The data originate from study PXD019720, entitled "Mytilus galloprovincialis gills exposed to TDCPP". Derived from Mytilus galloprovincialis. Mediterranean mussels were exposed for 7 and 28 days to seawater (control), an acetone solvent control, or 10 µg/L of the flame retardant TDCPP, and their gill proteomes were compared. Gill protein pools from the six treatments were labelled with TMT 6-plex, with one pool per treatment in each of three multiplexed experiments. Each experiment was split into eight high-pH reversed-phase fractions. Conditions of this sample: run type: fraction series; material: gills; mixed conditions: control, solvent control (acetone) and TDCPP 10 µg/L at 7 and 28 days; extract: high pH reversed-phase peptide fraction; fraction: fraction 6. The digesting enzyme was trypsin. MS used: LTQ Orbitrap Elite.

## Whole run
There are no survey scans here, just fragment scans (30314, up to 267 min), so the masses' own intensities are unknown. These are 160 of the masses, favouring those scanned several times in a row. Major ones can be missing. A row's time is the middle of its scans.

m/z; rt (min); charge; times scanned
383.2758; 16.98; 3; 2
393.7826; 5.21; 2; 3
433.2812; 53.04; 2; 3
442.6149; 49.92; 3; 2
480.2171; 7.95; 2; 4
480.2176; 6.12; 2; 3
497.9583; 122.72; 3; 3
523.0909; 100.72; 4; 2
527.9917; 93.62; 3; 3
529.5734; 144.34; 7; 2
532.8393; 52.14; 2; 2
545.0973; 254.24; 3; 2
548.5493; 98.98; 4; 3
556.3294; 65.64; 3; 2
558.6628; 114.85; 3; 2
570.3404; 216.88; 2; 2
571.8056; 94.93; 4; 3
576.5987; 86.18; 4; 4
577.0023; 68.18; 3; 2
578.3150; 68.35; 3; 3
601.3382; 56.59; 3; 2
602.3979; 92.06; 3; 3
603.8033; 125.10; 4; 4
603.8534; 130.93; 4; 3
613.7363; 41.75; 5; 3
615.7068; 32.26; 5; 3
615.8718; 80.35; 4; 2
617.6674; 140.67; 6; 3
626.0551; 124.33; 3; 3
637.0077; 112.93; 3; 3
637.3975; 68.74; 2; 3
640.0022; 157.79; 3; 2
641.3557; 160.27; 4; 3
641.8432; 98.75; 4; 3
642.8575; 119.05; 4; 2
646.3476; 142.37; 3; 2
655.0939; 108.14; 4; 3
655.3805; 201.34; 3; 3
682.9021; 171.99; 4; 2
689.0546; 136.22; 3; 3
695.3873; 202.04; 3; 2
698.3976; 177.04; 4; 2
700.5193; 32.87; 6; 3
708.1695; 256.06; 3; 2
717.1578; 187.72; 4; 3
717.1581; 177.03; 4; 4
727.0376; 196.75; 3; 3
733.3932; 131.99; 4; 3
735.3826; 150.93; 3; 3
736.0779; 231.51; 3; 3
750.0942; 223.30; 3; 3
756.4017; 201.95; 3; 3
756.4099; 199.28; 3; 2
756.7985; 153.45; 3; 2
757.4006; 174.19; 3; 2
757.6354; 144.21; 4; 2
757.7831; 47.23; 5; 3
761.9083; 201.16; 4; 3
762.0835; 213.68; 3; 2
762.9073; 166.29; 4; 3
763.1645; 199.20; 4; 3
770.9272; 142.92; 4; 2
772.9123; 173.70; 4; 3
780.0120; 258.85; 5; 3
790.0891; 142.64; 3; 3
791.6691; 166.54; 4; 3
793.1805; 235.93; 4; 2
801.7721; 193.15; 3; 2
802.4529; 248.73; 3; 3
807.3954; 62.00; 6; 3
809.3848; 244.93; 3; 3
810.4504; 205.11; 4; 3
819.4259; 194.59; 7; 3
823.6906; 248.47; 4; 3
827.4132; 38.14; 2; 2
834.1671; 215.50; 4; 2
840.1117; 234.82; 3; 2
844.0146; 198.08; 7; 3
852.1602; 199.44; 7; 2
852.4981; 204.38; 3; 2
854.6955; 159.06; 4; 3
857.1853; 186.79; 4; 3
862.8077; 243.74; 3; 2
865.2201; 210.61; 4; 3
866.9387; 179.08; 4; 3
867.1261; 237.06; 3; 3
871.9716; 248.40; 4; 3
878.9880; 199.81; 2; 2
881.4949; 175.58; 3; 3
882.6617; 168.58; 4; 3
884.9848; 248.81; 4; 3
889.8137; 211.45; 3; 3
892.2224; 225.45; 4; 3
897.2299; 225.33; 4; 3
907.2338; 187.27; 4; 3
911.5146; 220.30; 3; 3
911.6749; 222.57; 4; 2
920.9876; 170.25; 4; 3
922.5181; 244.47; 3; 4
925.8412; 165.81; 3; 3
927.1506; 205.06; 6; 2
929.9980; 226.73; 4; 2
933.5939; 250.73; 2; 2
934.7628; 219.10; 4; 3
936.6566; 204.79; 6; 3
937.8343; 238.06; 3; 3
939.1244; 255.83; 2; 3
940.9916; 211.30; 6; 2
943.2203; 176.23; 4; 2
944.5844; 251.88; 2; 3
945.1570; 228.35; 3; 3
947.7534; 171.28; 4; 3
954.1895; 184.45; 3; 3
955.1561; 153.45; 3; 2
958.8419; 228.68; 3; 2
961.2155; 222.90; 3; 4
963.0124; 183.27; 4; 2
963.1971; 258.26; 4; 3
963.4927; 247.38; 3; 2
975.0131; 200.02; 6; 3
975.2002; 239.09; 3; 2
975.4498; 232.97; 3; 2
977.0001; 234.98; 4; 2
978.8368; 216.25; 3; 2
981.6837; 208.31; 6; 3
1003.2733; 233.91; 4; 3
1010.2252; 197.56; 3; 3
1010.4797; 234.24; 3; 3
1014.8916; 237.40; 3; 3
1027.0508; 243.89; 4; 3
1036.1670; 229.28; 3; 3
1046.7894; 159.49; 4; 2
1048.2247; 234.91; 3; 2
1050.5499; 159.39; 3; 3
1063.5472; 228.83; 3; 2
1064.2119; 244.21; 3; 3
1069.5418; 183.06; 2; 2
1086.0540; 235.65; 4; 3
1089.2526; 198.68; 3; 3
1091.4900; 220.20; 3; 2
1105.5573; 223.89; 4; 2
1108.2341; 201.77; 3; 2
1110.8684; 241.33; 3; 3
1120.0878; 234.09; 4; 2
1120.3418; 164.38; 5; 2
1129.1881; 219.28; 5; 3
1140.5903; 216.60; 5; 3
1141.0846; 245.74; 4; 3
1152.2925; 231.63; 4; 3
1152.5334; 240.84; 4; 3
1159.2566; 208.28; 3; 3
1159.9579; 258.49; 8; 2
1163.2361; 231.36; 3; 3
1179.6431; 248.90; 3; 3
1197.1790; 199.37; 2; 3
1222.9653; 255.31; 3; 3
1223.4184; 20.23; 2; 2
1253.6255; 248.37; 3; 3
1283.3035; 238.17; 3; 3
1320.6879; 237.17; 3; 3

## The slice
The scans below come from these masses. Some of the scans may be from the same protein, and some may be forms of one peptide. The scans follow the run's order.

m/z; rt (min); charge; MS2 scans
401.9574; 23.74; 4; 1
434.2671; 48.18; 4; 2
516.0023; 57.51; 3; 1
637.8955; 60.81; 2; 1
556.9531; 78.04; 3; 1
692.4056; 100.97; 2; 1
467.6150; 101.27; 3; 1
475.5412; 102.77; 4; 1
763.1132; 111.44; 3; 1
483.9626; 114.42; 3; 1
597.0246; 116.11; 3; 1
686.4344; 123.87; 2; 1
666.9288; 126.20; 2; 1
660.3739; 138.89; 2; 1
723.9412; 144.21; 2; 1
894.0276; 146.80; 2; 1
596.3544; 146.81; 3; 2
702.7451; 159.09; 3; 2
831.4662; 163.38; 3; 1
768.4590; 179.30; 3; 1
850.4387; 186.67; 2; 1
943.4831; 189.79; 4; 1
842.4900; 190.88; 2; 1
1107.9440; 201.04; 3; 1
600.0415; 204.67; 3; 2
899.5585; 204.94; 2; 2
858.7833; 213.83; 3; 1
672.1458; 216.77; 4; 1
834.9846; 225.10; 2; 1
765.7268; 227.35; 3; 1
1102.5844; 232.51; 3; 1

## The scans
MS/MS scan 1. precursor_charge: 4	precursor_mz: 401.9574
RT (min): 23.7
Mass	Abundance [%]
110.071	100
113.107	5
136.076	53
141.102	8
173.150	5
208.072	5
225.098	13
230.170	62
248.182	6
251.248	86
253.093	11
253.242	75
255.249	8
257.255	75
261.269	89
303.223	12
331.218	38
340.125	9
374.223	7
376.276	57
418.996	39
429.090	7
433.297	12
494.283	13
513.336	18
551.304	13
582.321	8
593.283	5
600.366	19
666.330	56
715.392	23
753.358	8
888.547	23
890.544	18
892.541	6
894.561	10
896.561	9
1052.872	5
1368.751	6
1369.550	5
Assignment: [TMT6plex]-TYGDSHDSHK[TMT6plex] (prob. 0.99)
Protein: Metalloendopeptidase (MGAL_10B089820, A0A8B6E910)
Fragment annotation:
Imm-H	110.071
Imm-Y	136.076
tag ion	230.170
a1	303.223
b1	331.218
int(DSH)	340.125
y1	376.276
b2	494.283
y2	513.336
b3	551.304
y3	600.366
b4	666.330
y4	715.392
b5	753.358

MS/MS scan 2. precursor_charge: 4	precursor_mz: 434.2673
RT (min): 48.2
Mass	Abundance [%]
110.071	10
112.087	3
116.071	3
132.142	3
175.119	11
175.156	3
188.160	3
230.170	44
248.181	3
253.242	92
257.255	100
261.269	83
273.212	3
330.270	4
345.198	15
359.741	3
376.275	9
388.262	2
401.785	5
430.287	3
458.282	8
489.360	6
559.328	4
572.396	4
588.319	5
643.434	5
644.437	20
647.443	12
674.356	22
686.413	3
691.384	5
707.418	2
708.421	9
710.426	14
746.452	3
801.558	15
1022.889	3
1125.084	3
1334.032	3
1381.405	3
Assignment: [TMT6plex]-DITDK[TMT6plex]GNK[TMT6plex]R (prob. 0.85); or something else (prob. 0.15)
Protein: Uncharacterized protein (MGAL_10B081404, A0A8B6EUJ0)
Fragment annotation:
Imm-R-NH3	112.087
y1	175.119
tag ion	230.170
b1	345.198
a2	430.287
b2	458.282
b3	559.328
b4	674.356
y4-NH3	686.413

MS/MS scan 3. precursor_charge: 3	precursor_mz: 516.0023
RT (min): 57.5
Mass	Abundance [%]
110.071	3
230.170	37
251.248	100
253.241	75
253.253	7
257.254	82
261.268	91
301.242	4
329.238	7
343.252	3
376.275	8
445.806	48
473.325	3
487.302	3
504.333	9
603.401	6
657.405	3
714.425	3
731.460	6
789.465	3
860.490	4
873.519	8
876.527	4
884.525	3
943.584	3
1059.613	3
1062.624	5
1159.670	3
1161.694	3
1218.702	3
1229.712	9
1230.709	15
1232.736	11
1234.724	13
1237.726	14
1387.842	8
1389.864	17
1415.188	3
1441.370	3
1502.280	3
Assignment: [TMT6plex]-VK[TMT6plex]EQVQK[TMT6plex] (prob. 0.90)
Protein: Dynein heavy chain, axonemal (MGAL_10B002493, A0A8B6FN07)
Fragment annotation:
tag ion	230.170
a1	301.242
b1	329.238
y1	376.275
y2-NH3	487.302
y2	504.333
y3	603.401
y4	731.460

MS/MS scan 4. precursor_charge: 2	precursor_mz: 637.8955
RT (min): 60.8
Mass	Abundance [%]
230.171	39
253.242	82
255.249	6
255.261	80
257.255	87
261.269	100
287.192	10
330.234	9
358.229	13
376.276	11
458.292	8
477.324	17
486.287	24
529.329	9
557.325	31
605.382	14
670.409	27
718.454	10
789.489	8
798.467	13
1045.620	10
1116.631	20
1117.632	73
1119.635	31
Assignment: [TMT6plex]-GAQALQTK[TMT6plex] (prob. 0.99)
Protein: Dynein heavy chain, axonemal (MGAL_10B002493, A0A8B6FN07)
Fragment annotation:
tag ion	230.171
b1	287.192
a2	330.234
b2	358.229
y1	376.276
a3	458.292
y2	477.324
b3	486.287
a4	529.329
b4	557.325
y3	605.382
b5	670.409
b6	798.467

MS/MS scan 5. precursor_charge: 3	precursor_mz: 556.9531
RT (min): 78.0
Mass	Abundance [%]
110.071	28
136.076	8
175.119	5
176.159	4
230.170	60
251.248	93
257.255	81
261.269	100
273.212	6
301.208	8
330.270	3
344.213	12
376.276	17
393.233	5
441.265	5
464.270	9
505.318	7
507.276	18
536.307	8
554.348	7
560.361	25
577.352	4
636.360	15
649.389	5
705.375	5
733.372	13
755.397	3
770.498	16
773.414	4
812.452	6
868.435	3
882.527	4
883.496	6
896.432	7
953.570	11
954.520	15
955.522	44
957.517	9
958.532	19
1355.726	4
Assignment: [TMT6plex]-YNPEYHMEK[TMT6plex] (prob. 0.99)
Protein: Dynein heavy chain, axonemal (MGAL_10B002493, A0A8B6FN07)
Fragment annotation:
Imm-H	110.071
Imm-Y	136.076
tag ion	230.170
y1	376.276
b1	393.233
y2	505.318
b2	507.276
y3	636.360
a4	705.375
b4	733.372
y4	773.414
a5	868.435
b5	896.432

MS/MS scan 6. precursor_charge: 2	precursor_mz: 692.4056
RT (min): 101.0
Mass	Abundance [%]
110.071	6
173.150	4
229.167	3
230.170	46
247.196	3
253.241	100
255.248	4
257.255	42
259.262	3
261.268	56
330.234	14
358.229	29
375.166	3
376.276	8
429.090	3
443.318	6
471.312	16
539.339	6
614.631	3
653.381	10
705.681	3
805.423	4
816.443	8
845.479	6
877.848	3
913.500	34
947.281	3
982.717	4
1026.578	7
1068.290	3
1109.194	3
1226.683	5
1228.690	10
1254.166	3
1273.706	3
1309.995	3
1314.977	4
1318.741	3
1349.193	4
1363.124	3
Assignment: [TMT6plex]-QLPYNYK[TMT6plex] (prob. 0.99)
Protein: WSC domain-containing protein (AM593_02097, A0A409V772)
Fragment annotation:
tag ion	230.170
a1	330.234
b1	358.229
int(PYN)	375.166
y1	376.276
a2	443.318
b2	471.312
y2	539.339
y3	653.381
y4	816.443
b5	845.479
y5	913.500
y6	1026.578

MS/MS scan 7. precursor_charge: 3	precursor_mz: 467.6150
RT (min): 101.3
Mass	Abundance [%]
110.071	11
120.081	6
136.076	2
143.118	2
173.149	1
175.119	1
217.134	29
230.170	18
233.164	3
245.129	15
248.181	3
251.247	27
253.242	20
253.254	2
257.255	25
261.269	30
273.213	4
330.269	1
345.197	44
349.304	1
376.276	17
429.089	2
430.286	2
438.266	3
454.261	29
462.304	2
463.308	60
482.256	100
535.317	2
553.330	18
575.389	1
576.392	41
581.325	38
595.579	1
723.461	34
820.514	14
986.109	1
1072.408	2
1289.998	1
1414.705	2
Assignment: [TMT6plex]-DHVPFISK[TMT6plex] (prob. 0.99)
Protein: Uncharacterized protein (MGAL_10B081404, A0A8B6EUJ0)
Fragment annotation:
Imm-H	110.071
Imm-F	120.081
int(PF-CO)	217.134
tag ion	230.170
int(PF)	245.129
b1	345.197
y1	376.276
a2	454.261
y2	463.308
b2	482.256
a3	553.330
y3	576.392
b3	581.325
y4	723.461
y5	820.514

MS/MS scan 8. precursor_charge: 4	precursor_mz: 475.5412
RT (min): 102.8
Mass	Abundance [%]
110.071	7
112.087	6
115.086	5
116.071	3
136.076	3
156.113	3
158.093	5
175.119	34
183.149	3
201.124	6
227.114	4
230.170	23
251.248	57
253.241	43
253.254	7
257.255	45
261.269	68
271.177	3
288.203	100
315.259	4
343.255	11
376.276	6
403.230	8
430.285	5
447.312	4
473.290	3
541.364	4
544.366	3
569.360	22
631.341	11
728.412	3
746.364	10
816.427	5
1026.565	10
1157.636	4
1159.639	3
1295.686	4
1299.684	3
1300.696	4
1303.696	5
Assignment: [TMT6plex]-LSRPLK[TMT6plex]DLDDIR (prob. 0.99)
Protein: Dynein heavy chain, axonemal (MGAL_10B002493, A0A8B6FN07)
Fragment annotation:
Imm-R-NH3	112.087
y1-NH3	158.093
y1	175.119
tag ion	230.170
y2-NH3	271.177
y2	288.203
a1	315.259
b1	343.255
y3	403.230
b2	430.285
b3-NH3	569.360
y5	631.341
y6	746.364

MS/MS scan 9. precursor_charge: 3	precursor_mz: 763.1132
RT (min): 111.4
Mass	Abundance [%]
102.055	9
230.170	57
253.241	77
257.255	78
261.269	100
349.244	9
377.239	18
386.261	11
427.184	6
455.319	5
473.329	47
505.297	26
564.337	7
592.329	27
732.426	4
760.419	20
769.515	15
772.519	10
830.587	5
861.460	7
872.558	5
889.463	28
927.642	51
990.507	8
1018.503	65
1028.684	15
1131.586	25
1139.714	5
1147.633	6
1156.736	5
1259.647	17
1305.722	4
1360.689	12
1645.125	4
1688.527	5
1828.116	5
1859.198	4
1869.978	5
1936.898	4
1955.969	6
Assignment: [TMT6plex]-FQSPAEELQTPK[TMT6plex]PK[TMT6plex] (prob. 0.99)
Protein: Uncharacterized protein (MGAL_10B081404, A0A8B6EUJ0)
Fragment annotation:
Imm-E	102.055
tag ion	230.170
a1	349.244
b1	377.239
int(PAEE)	427.184
y2-H2O	455.319
y2	473.329
b2	505.297
a3	564.337
b3	592.329
a5	732.426
b5	760.419
y3	830.587
b6	889.463
y4	927.642
a7	990.507
b7	1018.503
y5	1028.684
b8	1131.586
y6-NH3	1139.714
y6	1156.736
b9	1259.647
b10	1360.689

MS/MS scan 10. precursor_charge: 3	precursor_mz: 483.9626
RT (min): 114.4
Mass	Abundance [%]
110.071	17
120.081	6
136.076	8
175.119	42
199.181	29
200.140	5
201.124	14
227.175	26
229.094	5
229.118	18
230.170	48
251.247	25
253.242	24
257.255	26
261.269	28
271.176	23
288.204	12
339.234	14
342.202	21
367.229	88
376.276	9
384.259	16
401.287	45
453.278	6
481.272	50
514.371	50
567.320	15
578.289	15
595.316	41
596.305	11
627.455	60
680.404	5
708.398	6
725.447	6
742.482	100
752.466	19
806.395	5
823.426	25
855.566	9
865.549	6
Assignment: [TMT6plex]-HNNIDLILIR (prob. 0.99)
Protein: Isocitrate dehydrogenase [NAD] subunit, mitochondrial (MGAL_10B086639, A0A8B6GGV0)
Fragment annotation:
Imm-H	110.071
y1	175.119
int(LI-CO)	199.181
int(ID-CO)	201.124
int(LI)	227.175
int(NN)	229.094
int(ID)	229.118
tag ion	230.170
y2-NH3	271.176
y2	288.204
a1	339.234
int(IDL)	342.202
b1	367.229
y3-NH3	384.259
y3	401.287
a2	453.278
b2	481.272
y4	514.371
a3	567.320
b3-NH3	578.289
b3	595.316
y5	627.455
a4	680.404
b4	708.398
y6	742.482
b5-NH3	806.395
b5	823.426
y7	855.566

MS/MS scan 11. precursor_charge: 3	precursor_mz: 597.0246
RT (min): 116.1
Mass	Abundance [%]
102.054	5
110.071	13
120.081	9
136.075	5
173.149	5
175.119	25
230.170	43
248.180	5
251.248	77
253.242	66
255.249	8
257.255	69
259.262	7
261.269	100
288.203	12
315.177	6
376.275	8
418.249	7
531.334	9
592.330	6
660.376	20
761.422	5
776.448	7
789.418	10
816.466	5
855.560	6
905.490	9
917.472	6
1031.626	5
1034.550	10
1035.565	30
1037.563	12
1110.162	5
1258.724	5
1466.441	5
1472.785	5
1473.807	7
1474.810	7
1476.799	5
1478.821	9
Assignment: [TMT6plex]-TSLEEQLNK[TMT6plex]LR (prob. 0.99)
Protein: Actinin alpha (MGAL_10B074205, A0A8B6H3U1)
Fragment annotation:
Imm-E	102.054
y1	175.119
tag ion	230.170
y2	288.203
b2	418.249
b3	531.334
b4	660.376
a5	761.422
b5	789.418
y5-NH3	855.560
b6	917.472
y8	1258.724

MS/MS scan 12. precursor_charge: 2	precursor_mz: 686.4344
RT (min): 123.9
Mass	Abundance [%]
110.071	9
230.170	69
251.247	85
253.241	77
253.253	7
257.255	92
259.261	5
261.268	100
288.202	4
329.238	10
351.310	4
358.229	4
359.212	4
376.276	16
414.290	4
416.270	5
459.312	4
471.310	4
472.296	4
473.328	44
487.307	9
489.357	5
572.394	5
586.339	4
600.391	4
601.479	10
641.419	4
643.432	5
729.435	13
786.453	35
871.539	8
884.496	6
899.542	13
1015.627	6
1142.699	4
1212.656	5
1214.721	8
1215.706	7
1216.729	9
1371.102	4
Assignment: [TMT6plex]-VSALEGIPK[TMT6plex] (prob. 0.99)
Protein: Sulfotransferase domain-containing protein (MGAL_10B054120, A0A8B6HGU1)
Fragment annotation:
tag ion	230.170
b1	329.238
y1	376.276
b2	416.270
a3	459.312
y2	473.328
b3	487.307
a4	572.394
b4	600.391
y4	643.432
b5	729.435
b6	786.453
a7	871.539
b7	899.542

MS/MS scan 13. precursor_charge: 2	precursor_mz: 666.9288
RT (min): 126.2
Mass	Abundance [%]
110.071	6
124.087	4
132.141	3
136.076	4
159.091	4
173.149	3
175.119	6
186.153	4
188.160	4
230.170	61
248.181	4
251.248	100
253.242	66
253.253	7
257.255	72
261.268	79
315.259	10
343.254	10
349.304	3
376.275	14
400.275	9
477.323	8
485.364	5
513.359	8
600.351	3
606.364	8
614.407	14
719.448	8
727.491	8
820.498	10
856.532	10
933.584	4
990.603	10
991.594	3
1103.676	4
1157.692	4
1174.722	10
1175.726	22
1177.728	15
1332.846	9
Assignment: [TMT6plex]-LGLTIETK[TMT6plex] (prob. 0.99)
Protein: Dynein heavy chain, axonemal (MGAL_10B002493, A0A8B6FN07)
Fragment annotation:
tag ion	230.170
a1	315.259
b1	343.254
y1	376.275
b2	400.275
y2	477.323
a3	485.364
b3	513.359
y3	606.364
b4	614.407
y4	719.448
b5	727.491
y5	820.498
b6	856.532
y6	933.584
y7	990.603
p	1332.846

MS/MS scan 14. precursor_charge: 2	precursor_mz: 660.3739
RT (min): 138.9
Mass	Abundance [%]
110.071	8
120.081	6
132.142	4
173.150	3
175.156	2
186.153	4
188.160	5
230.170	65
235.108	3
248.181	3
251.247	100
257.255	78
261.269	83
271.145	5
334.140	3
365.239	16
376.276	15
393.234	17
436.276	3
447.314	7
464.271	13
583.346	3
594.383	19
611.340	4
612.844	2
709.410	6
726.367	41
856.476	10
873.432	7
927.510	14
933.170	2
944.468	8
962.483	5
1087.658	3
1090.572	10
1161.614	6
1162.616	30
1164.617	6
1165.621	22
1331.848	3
Assignment: [TMT6plex]-YAFDFAK[TMT6plex] (prob. 0.99)
Protein: Isocitrate dehydrogenase [NAD] subunit, mitochondrial (MGAL_10B086639, A0A8B6GGV0)
Fragment annotation:
Imm-F	120.081
tag ion	230.170
int(AFD)	334.140
a1	365.239
y1	376.276
b1	393.234
a2	436.276
y2	447.314
b2	464.271
a3	583.346
y3	594.383
b3	611.340
y4	709.410
b4	726.367
y5	856.476
b5	873.432
y6	927.510
b6	944.468

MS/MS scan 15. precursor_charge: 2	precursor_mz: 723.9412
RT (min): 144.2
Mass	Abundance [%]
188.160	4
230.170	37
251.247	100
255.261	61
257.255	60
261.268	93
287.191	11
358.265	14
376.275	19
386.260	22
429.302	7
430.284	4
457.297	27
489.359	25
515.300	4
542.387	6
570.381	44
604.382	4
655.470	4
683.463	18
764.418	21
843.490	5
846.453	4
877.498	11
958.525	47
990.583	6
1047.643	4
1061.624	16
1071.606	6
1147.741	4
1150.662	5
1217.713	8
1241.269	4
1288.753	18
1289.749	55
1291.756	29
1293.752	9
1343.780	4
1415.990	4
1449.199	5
Assignment: [TMT6plex]-GVALLC[Carbamidomethyl]DIK[TMT6plex] (prob. 0.99)
Protein: Dynein heavy chain, axonemal (MGAL_10B002493, A0A8B6FN07)
Fragment annotation:
tag ion	230.170
b1	287.191
a2	358.265
y1	376.275
b2	386.260
a3	429.302
b3	457.297
y2	489.359
a4	542.387
b4	570.381
y3	604.382
a5	655.470
b5	683.463
y4	764.418
b6	843.490
y5	877.498
b7	958.525
y6	990.583
y7	1061.624
b8	1071.606

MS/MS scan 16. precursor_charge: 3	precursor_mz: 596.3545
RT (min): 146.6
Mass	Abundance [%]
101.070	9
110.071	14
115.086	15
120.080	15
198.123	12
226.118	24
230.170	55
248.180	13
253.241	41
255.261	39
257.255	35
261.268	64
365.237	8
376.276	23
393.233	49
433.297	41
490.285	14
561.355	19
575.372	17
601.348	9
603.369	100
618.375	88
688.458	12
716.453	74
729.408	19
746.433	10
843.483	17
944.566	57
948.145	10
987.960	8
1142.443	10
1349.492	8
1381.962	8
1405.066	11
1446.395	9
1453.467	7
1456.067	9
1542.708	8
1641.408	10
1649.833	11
Assignment: [TMT6plex]-YPLLIDPQGQGK[TMT6plex] (prob. 0.99)
Protein: Dynein heavy chain, axonemal (MGAL_10B002493, A0A8B6FN07)
Fragment annotation:
Imm-Q	101.070
int(PQ-CO)	198.123
int(PQ)	226.118
tag ion	230.170
a1	365.237
y1	376.276
b1	393.233
y2	433.297
b2	490.285
y3	561.355
a3	575.372
y4-NH3	601.348
b3	603.369
y4	618.375
a4	688.458
b4	716.453
y5-NH3	729.408
y5	746.433
y6	843.483
b6	944.566

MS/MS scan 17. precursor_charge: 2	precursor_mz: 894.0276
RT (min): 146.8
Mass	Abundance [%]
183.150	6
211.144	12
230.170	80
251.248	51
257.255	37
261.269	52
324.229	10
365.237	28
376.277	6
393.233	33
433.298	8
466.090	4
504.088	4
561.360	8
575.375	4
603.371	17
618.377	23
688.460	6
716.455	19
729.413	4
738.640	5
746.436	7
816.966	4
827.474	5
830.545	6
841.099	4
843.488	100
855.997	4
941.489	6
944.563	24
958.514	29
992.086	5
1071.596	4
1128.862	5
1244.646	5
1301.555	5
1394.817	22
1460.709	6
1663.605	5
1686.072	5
The same neutral mass as scan 16, at another charge and at about the same time. Recurring here: that scan's b4, b6, y1, y2, y3, y4, y5 and y6.
Assignment: [TMT6plex]-YPLLIDPQGQGK[TMT6plex] (prob. 0.99)
Protein: Dynein heavy chain, axonemal (MGAL_10B002493, A0A8B6FN07)
Fragment annotation:
int(PL-CO)	183.150
int(PL)	211.144
tag ion	230.170
int(PLL)	324.229
a1	365.237
y1	376.277
b1	393.233
y2	433.298
y3	561.360
a3	575.375
b3	603.371
y4	618.377
a4	688.460
b4	716.455
y5-NH3	729.413
y5	746.436
y6	843.488
y7-NH3	941.489
b6	944.563
y7	958.514
y8	1071.596
y11	1394.817

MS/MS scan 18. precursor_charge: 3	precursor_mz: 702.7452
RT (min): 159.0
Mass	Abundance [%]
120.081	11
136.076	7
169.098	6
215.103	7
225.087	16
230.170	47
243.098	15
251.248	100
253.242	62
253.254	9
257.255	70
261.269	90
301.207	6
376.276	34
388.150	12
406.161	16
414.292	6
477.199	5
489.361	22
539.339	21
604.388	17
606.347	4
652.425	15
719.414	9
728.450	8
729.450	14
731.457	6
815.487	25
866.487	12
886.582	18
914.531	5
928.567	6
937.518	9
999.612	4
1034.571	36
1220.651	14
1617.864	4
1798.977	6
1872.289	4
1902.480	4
Assignment: [TMT6plex]-ALK[TMT6plex]DWPAFDDLK[TMT6plex] (prob. 0.99)
Protein: Dynein heavy chain, axonemal (MGAL_10B002493, A0A8B6FN07)
Fragment annotation:
Imm-F	120.081
tag ion	230.170
b1	301.207
y1	376.276
b2	414.292
y2	489.361
y3	604.388
y4	719.414
y5	866.487
b4	886.582
y6	937.518
y7	1034.571
y8	1220.651
b10	1617.864

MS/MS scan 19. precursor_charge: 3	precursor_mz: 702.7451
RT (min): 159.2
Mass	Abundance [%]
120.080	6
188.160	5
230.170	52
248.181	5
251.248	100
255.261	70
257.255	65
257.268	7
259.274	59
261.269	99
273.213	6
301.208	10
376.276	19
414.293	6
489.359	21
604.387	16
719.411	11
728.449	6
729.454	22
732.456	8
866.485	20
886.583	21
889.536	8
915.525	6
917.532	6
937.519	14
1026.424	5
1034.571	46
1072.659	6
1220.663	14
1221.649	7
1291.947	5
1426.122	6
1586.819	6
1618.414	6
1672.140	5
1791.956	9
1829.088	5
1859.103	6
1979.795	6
The same precursor as scan 18 and at about the same time. The peaks in common include that scan's y1, y2, y3, y4, y5, y6, y7 and y8.
Assignment: [TMT6plex]-ALK[TMT6plex]DWPAFDDLK[TMT6plex] (prob. 0.99)
Protein: Dynein heavy chain, axonemal (MGAL_10B002493, A0A8B6FN07)
Fragment annotation:
Imm-F	120.080
tag ion	230.170
a1	273.213
b1	301.208
y1	376.276
b2	414.293
y2	489.359
y3	604.387
y4	719.411
y5	866.485
b4	886.583
y6	937.519
y7	1034.571
b5	1072.659
y8	1220.663

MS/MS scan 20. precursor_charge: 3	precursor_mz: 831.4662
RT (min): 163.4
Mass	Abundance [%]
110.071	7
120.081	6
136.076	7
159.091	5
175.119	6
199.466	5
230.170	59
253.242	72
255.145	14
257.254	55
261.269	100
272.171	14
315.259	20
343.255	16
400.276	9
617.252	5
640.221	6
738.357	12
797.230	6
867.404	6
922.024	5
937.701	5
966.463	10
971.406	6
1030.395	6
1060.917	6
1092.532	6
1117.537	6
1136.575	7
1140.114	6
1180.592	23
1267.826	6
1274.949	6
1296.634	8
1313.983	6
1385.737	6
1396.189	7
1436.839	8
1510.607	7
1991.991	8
Assignment: [TMT6plex]-IGPITEK[TMT6plex]DTLVEYAMTPR (prob. 0.90)
Protein: Sulfotransferase domain-containing protein (MGAL_10B054120, A0A8B6HGU1)
Fragment annotation:
Imm-Y	136.076
y1	175.119
tag ion	230.170
y2-NH3	255.145
y2	272.171
a1	315.259
b1	343.255
b2	400.276
y6	738.357
y7	867.404
y8	966.463
y10	1180.592

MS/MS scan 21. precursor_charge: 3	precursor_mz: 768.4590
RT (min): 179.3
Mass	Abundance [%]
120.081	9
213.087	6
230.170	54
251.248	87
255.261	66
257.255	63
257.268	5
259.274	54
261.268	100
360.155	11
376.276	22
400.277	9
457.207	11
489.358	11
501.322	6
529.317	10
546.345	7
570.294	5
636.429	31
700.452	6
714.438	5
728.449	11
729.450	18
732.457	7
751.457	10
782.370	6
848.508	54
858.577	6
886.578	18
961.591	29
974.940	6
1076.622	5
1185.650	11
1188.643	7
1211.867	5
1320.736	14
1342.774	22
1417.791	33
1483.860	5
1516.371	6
Assignment: [TMT6plex]-GIEK[TMT6plex]PPFDLPDFIK[TMT6plex] (prob. 0.99)
Protein: Splicing factor 3B subunit 2 (MGAL_10B047724, A0A8B6G1S0)
Fragment annotation:
Imm-F	120.081
tag ion	230.170
int(PFD)	360.155
y1	376.276
b2	400.277
int(PPFD)	457.207
y2	489.358
a3	501.322
b3	529.317
int(PPFDL)	570.294
y3	636.429
y4	751.457
y5	848.508
a4	858.577
b4	886.578
y6	961.591
y7	1076.622
y9	1320.736
b8	1342.774
y10	1417.791

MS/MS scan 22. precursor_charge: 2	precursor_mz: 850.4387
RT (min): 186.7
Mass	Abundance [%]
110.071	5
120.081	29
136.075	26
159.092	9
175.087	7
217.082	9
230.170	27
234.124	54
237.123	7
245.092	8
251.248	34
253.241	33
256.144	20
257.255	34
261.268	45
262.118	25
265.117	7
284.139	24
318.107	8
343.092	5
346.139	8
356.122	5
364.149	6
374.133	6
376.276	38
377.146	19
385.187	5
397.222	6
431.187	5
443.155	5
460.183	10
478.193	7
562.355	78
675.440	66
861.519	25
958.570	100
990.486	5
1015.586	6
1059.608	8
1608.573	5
Assignment: NFDTYTPWLWK[TMT6plex] (prob. 0.99)
Protein: Metalloendopeptidase (MGAL_10B089820, A0A8B6E910)
Fragment annotation:
Imm-F	120.081
Imm-Y	136.075
Imm-W	159.092
int(DT)	217.082
tag ion	230.170
a2	234.124
int(TY-CO)	237.123
b2-NH3	245.092
int(PW-CO)	256.144
b2	262.118
int(TY)	265.117
int(PW)	284.139
int(FDT-H2O)	346.139
int(FDT)	364.149
y1	376.276
b3	377.146
int(TPW)	385.187
int(PWL)	397.222
b4-H2O	460.183
b4	478.193
y2	562.355
y3	675.440
y4	861.519
y5	958.570

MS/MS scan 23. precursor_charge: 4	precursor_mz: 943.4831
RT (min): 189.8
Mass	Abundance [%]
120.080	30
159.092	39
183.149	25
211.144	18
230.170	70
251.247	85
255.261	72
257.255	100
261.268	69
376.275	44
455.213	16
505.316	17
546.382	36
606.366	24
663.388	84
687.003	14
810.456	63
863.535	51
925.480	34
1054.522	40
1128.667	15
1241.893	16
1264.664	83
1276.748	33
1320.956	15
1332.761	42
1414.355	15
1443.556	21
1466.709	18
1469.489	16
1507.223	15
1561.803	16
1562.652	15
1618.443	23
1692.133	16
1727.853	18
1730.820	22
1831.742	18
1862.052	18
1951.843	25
Assignment: no confident match

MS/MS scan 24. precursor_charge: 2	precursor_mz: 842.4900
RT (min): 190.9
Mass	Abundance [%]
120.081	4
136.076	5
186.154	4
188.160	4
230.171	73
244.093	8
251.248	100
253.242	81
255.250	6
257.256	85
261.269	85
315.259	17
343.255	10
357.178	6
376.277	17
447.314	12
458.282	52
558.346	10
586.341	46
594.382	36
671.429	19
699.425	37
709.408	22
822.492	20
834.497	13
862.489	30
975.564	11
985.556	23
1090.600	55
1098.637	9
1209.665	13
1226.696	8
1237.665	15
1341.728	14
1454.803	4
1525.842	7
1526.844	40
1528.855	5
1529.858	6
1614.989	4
Assignment: [TMT6plex]-IDQLYLDFAK[TMT6plex] (prob. 0.99)
Protein: Actinin alpha (MGAL_10B074205, A0A8B6H3U1)
Fragment annotation:
Imm-F	120.081
Imm-Y	136.076
tag ion	230.171
int(DQ)	244.093
a1	315.259
b1	343.255
int(DQL)	357.178
y1	376.277
y2	447.314
b2	458.282
a3	558.346
b3	586.341
y3	594.382
a4	671.429
b4	699.425
y4	709.408
y5	822.492
a5	834.497
b5	862.489
b6	975.564
y6	985.556
b7	1090.600
y7	1098.637
y8-NH3	1209.665
y8	1226.696
b8	1237.665
y9	1341.728

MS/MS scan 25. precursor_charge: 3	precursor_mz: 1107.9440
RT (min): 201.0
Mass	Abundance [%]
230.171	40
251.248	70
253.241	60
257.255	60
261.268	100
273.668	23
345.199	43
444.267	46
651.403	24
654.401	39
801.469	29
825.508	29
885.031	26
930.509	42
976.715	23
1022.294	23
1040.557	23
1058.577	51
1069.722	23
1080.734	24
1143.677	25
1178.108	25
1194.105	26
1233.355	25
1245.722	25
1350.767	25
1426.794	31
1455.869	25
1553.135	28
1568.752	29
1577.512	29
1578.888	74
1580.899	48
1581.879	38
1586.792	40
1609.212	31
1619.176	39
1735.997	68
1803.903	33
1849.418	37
Assignment: [TMT6plex]-DVPIFEQINWDPPK[TMT6plex]EQLYQFK[TMT6plex] (prob. 0.90)
Protein: 1,4-alpha-glucan branching enzyme (MGAL_10B043786, A0A8B6GUQ8)
Fragment annotation:
tag ion	230.171
b1	345.199
b2	444.267
y3	651.403
b4	654.401
b5	801.469
b6	930.509
b7-H2O	1040.557
b7	1058.577
b11	1586.792
y10	1735.997

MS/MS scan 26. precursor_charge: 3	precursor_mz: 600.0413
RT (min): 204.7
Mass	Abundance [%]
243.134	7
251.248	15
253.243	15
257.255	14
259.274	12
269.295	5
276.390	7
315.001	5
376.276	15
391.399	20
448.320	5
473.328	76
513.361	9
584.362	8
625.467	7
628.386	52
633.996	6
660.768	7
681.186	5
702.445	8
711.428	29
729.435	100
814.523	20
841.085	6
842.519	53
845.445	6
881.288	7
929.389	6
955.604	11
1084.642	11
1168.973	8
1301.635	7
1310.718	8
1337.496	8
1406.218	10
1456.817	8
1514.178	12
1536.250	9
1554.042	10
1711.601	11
Assignment: [TMT6plex]-GILDTILEIQPK[TMT6plex] (prob. 0.99)
Protein: Dynein heavy chain, axonemal (MGAL_10B002493, A0A8B6FN07)
Fragment annotation:
int(LE)	243.134
y1	376.276
y2	473.328
b3	513.361
y3-NH3	584.362
b4	628.386
b5-H2O	711.428
b5	729.435
a6	814.523
b6	842.519
b7	955.604
b8	1084.642

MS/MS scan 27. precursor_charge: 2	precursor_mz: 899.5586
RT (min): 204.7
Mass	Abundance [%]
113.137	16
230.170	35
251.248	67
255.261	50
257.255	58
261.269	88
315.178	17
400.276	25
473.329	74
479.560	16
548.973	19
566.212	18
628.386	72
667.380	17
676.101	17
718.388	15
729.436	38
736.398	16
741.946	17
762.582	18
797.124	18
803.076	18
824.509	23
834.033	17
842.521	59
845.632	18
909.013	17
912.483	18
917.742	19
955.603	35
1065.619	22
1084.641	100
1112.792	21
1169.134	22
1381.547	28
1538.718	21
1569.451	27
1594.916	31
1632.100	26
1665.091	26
Same neutral mass as scan 26, in a different charge state and at about the same time. The peaks in common include that scan's b4, b5, b6, b7, b8 and y2.
Assignment: [TMT6plex]-GILDTILEIQPK[TMT6plex] (prob. 0.99)
Protein: Dynein heavy chain, axonemal (MGAL_10B002493, A0A8B6FN07)
Fragment annotation:
tag ion	230.170
b2	400.276
y2	473.329
b4	628.386
b5	729.436
b6-H2O	824.509
b6	842.521
b7	955.603
b8	1084.641

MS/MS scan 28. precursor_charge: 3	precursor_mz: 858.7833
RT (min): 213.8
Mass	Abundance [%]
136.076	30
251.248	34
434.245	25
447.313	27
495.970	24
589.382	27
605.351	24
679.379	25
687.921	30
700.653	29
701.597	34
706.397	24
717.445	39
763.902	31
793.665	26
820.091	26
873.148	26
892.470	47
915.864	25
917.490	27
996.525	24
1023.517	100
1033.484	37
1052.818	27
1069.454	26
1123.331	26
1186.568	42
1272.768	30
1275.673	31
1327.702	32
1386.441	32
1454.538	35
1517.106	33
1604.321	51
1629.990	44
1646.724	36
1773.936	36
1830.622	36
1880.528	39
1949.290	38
Assignment: [TMT6plex]-LFDTWMYQESDLVQAAAK[TMT6plex] (prob. 0.90)
Protein: Acyl-coenzyme A oxidase (MGAL_10B014494, A0A8B6F498)
Fragment annotation:
Imm-Y	136.076
y2	447.313
y4	589.382
b3	605.351
b4	706.397
y5	717.445
b5	892.470
b6	1023.517
b7	1186.568

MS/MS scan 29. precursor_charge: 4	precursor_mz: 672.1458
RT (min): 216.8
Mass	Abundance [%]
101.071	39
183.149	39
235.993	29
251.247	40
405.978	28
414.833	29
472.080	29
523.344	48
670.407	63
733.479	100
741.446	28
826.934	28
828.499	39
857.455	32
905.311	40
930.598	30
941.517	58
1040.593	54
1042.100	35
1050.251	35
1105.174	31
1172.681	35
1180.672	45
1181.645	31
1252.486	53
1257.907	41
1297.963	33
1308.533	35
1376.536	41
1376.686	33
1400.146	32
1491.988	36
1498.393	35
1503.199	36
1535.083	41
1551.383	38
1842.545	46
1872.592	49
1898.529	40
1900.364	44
Assignment: [TMT6plex]-LQAQAAEVQTTLLEVQPLFK[TMT6plex] (prob. 0.90)
Protein: Dynein heavy chain, axonemal (MGAL_10B002493, A0A8B6FN07)
Fragment annotation:
Imm-Q	101.071
y2	523.344
b4	670.407
y4	733.479
b5	741.446
b7	941.517
b8	1040.593

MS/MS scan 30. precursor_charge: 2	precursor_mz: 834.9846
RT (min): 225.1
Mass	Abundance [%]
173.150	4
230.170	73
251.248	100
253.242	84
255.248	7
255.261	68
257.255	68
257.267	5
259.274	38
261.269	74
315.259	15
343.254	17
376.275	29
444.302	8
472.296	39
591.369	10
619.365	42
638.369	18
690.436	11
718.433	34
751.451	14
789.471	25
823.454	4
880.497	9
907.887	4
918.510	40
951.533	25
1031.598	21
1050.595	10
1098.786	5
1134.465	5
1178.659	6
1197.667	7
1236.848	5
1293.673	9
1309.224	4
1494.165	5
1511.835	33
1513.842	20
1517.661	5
Assignment: [TMT6plex]-LEFVAELFDK[TMT6plex] (prob. 0.99)
Protein: Dihydropteridine reductase (MGAL_10B048797, A0A8B6E8V1)
Fragment annotation:
tag ion	230.170
a1	315.259
b1	343.254
y1	376.275
a2	444.302
b2	472.296
a3	591.369
b3	619.365
y3	638.369
a4	690.436
b4	718.433
y4	751.451
b5	789.471
y5	880.497
b6	918.510
y6	951.533
b7	1031.598
y7	1050.595
b8	1178.659
y8	1197.667

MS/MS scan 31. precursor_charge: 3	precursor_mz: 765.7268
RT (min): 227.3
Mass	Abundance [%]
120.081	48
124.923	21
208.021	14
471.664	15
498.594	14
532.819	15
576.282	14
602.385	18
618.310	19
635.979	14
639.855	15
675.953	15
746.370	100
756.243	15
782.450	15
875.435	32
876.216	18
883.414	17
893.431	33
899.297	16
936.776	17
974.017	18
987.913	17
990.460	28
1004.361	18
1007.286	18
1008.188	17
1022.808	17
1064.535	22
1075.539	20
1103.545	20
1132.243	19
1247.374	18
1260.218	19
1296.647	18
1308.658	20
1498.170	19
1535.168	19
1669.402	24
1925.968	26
Assignment: [TMT6plex]-IC[Carbamidomethyl]DAGFLSVLDFNDNPLR (prob. 0.90)
Protein: Acyl-coenzyme A oxidase (MGAL_10B014494, A0A8B6F498)
Fragment annotation:
Imm-F	120.081
b3	618.310
b5	746.370
y7	875.435
b6	893.431
y8	990.460
b8-H2O	1075.539
y9	1103.545

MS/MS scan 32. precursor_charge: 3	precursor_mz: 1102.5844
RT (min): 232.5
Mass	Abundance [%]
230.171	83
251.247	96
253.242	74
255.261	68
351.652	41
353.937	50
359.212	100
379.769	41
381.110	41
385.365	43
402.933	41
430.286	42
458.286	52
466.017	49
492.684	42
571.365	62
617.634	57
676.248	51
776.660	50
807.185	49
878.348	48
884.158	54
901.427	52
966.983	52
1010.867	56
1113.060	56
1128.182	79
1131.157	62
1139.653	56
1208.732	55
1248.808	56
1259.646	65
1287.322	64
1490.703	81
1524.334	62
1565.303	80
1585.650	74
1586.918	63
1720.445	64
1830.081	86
Assignment: unassigned

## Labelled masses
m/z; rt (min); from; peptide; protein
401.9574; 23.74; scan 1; [TMT6plex]-TYGDSHDSHK[TMT6plex]; Metalloendopeptidase (A0A8B6E910)
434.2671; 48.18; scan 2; [TMT6plex]-DITDK[TMT6plex]GNK[TMT6plex]R; Uncharacterized protein (A0A8B6EUJ0)
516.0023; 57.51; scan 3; [TMT6plex]-VK[TMT6plex]EQVQK[TMT6plex]; Dynein heavy chain, axonemal (A0A8B6FN07)
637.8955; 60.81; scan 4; [TMT6plex]-GAQALQTK[TMT6plex]; Dynein heavy chain, axonemal (A0A8B6FN07)
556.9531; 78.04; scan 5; [TMT6plex]-YNPEYHMEK[TMT6plex]; Dynein heavy chain, axonemal (A0A8B6FN07)
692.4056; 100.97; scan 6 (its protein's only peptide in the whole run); [TMT6plex]-QLPYNYK[TMT6plex]; WSC domain-containing protein (A0A409V772) (rests on one peptide)
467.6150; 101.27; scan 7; [TMT6plex]-DHVPFISK[TMT6plex]; Uncharacterized protein (A0A8B6EUJ0)
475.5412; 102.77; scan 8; [TMT6plex]-LSRPLK[TMT6plex]DLDDIR; Dynein heavy chain, axonemal (A0A8B6FN07)
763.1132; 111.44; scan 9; [TMT6plex]-FQSPAEELQTPK[TMT6plex]PK[TMT6plex]; Uncharacterized protein (A0A8B6EUJ0)
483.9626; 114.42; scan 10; [TMT6plex]-HNNIDLILIR; Isocitrate dehydrogenase [NAD] subunit, mitochondrial (A0A8B6GGV0)
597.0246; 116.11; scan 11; [TMT6plex]-TSLEEQLNK[TMT6plex]LR; Actinin alpha (A0A8B6H3U1)
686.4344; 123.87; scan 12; [TMT6plex]-VSALEGIPK[TMT6plex]; Sulfotransferase domain-containing protein (A0A8B6HGU1)
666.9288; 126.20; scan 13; [TMT6plex]-LGLTIETK[TMT6plex]; Dynein heavy chain, axonemal (A0A8B6FN07)
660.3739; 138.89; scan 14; [TMT6plex]-YAFDFAK[TMT6plex]; Isocitrate dehydrogenase [NAD] subunit, mitochondrial (A0A8B6GGV0)
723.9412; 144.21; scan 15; [TMT6plex]-GVALLC[Carbamidomethyl]DIK[TMT6plex]; Dynein heavy chain, axonemal (A0A8B6FN07)
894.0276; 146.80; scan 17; [TMT6plex]-YPLLIDPQGQGK[TMT6plex]; Dynein heavy chain, axonemal (A0A8B6FN07)
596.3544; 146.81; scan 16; [TMT6plex]-YPLLIDPQGQGK[TMT6plex]; Dynein heavy chain, axonemal (A0A8B6FN07)
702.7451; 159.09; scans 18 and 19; [TMT6plex]-ALK[TMT6plex]DWPAFDDLK[TMT6plex]; Dynein heavy chain, axonemal (A0A8B6FN07)
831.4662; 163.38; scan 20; [TMT6plex]-IGPITEK[TMT6plex]DTLVEYAMTPR; Sulfotransferase domain-containing protein (A0A8B6HGU1)
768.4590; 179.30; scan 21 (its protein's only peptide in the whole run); [TMT6plex]-GIEK[TMT6plex]PPFDLPDFIK[TMT6plex]; Splicing factor 3B subunit 2 (A0A8B6G1S0) (rests on one peptide)
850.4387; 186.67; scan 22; NFDTYTPWLWK[TMT6plex]; Metalloendopeptidase (A0A8B6E910)
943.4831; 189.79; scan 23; not assigned; -
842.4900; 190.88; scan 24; [TMT6plex]-IDQLYLDFAK[TMT6plex]; Actinin alpha (A0A8B6H3U1)
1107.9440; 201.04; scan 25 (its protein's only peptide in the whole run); [TMT6plex]-DVPIFEQINWDPPK[TMT6plex]EQLYQFK[TMT6plex]; 1,4-alpha-glucan branching enzyme (A0A8B6GUQ8) (rests on one peptide)
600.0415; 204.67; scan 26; [TMT6plex]-GILDTILEIQPK[TMT6plex]; Dynein heavy chain, axonemal (A0A8B6FN07)
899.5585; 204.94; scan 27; [TMT6plex]-GILDTILEIQPK[TMT6plex]; Dynein heavy chain, axonemal (A0A8B6FN07)
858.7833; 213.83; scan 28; [TMT6plex]-LFDTWMYQESDLVQAAAK[TMT6plex]; Acyl-coenzyme A oxidase (A0A8B6F498)
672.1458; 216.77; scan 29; [TMT6plex]-LQAQAAEVQTTLLEVQPLFK[TMT6plex]; Dynein heavy chain, axonemal (A0A8B6FN07)
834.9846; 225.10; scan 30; [TMT6plex]-LEFVAELFDK[TMT6plex]; Dihydropteridine reductase (A0A8B6E8V1)
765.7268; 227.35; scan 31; [TMT6plex]-IC[Carbamidomethyl]DAGFLSVLDFNDNPLR; Acyl-coenzyme A oxidase (A0A8B6F498)
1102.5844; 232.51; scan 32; not assigned; -

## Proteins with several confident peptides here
- Scans 1 and 22: 2 peptides of Metalloendopeptidase (MGAL_10B089820, A0A8B6E910). These scans cover residues 116-125 and 146-156 of its 963 residues.
- Scans 2, 7 and 9: 3 peptides of Uncharacterized protein (MGAL_10B081404, A0A8B6EUJ0). These scans cover residues 72-85, 308-315 and 378-386 of its 403 residues.
- Scans 3, 4, 5, 8, 13, 15, 16, 17, 18, 19, 26, 27 and 29: 10 peptides of Dynein heavy chain, axonemal (MGAL_10B002493, A0A8B6FN07). These scans cover residues 225-232, 564-571, 603-614, 669-688, 828-839, 1948-1956, 2596-2602, 2941-2952, 3672-3683 and 3958-3966 of its 3966 residues.
- Scans 10 and 14: 2 peptides of Isocitrate dehydrogenase [NAD] subunit, mitochondrial (MGAL_10B086639, A0A8B6GGV0). These scans cover residues 153-162 and 198-204 of its 389 residues.
- Scans 11 and 24: 2 peptides of Actinin alpha (MGAL_10B074205, A0A8B6H3U1). These scans cover residues 317-326 and 471-481 of its 701 residues.
- Scans 12 and 20: 2 peptides of Sulfotransferase domain-containing protein (MGAL_10B054120, A0A8B6HGU1). These scans cover residues 11-28 and 266-274 of its 320 residues.
- Scans 28 and 31: 2 peptides of Acyl-coenzyme A oxidase (MGAL_10B014494, A0A8B6F498). These scans cover residues 110-127 and 529-546 of its 655 residues.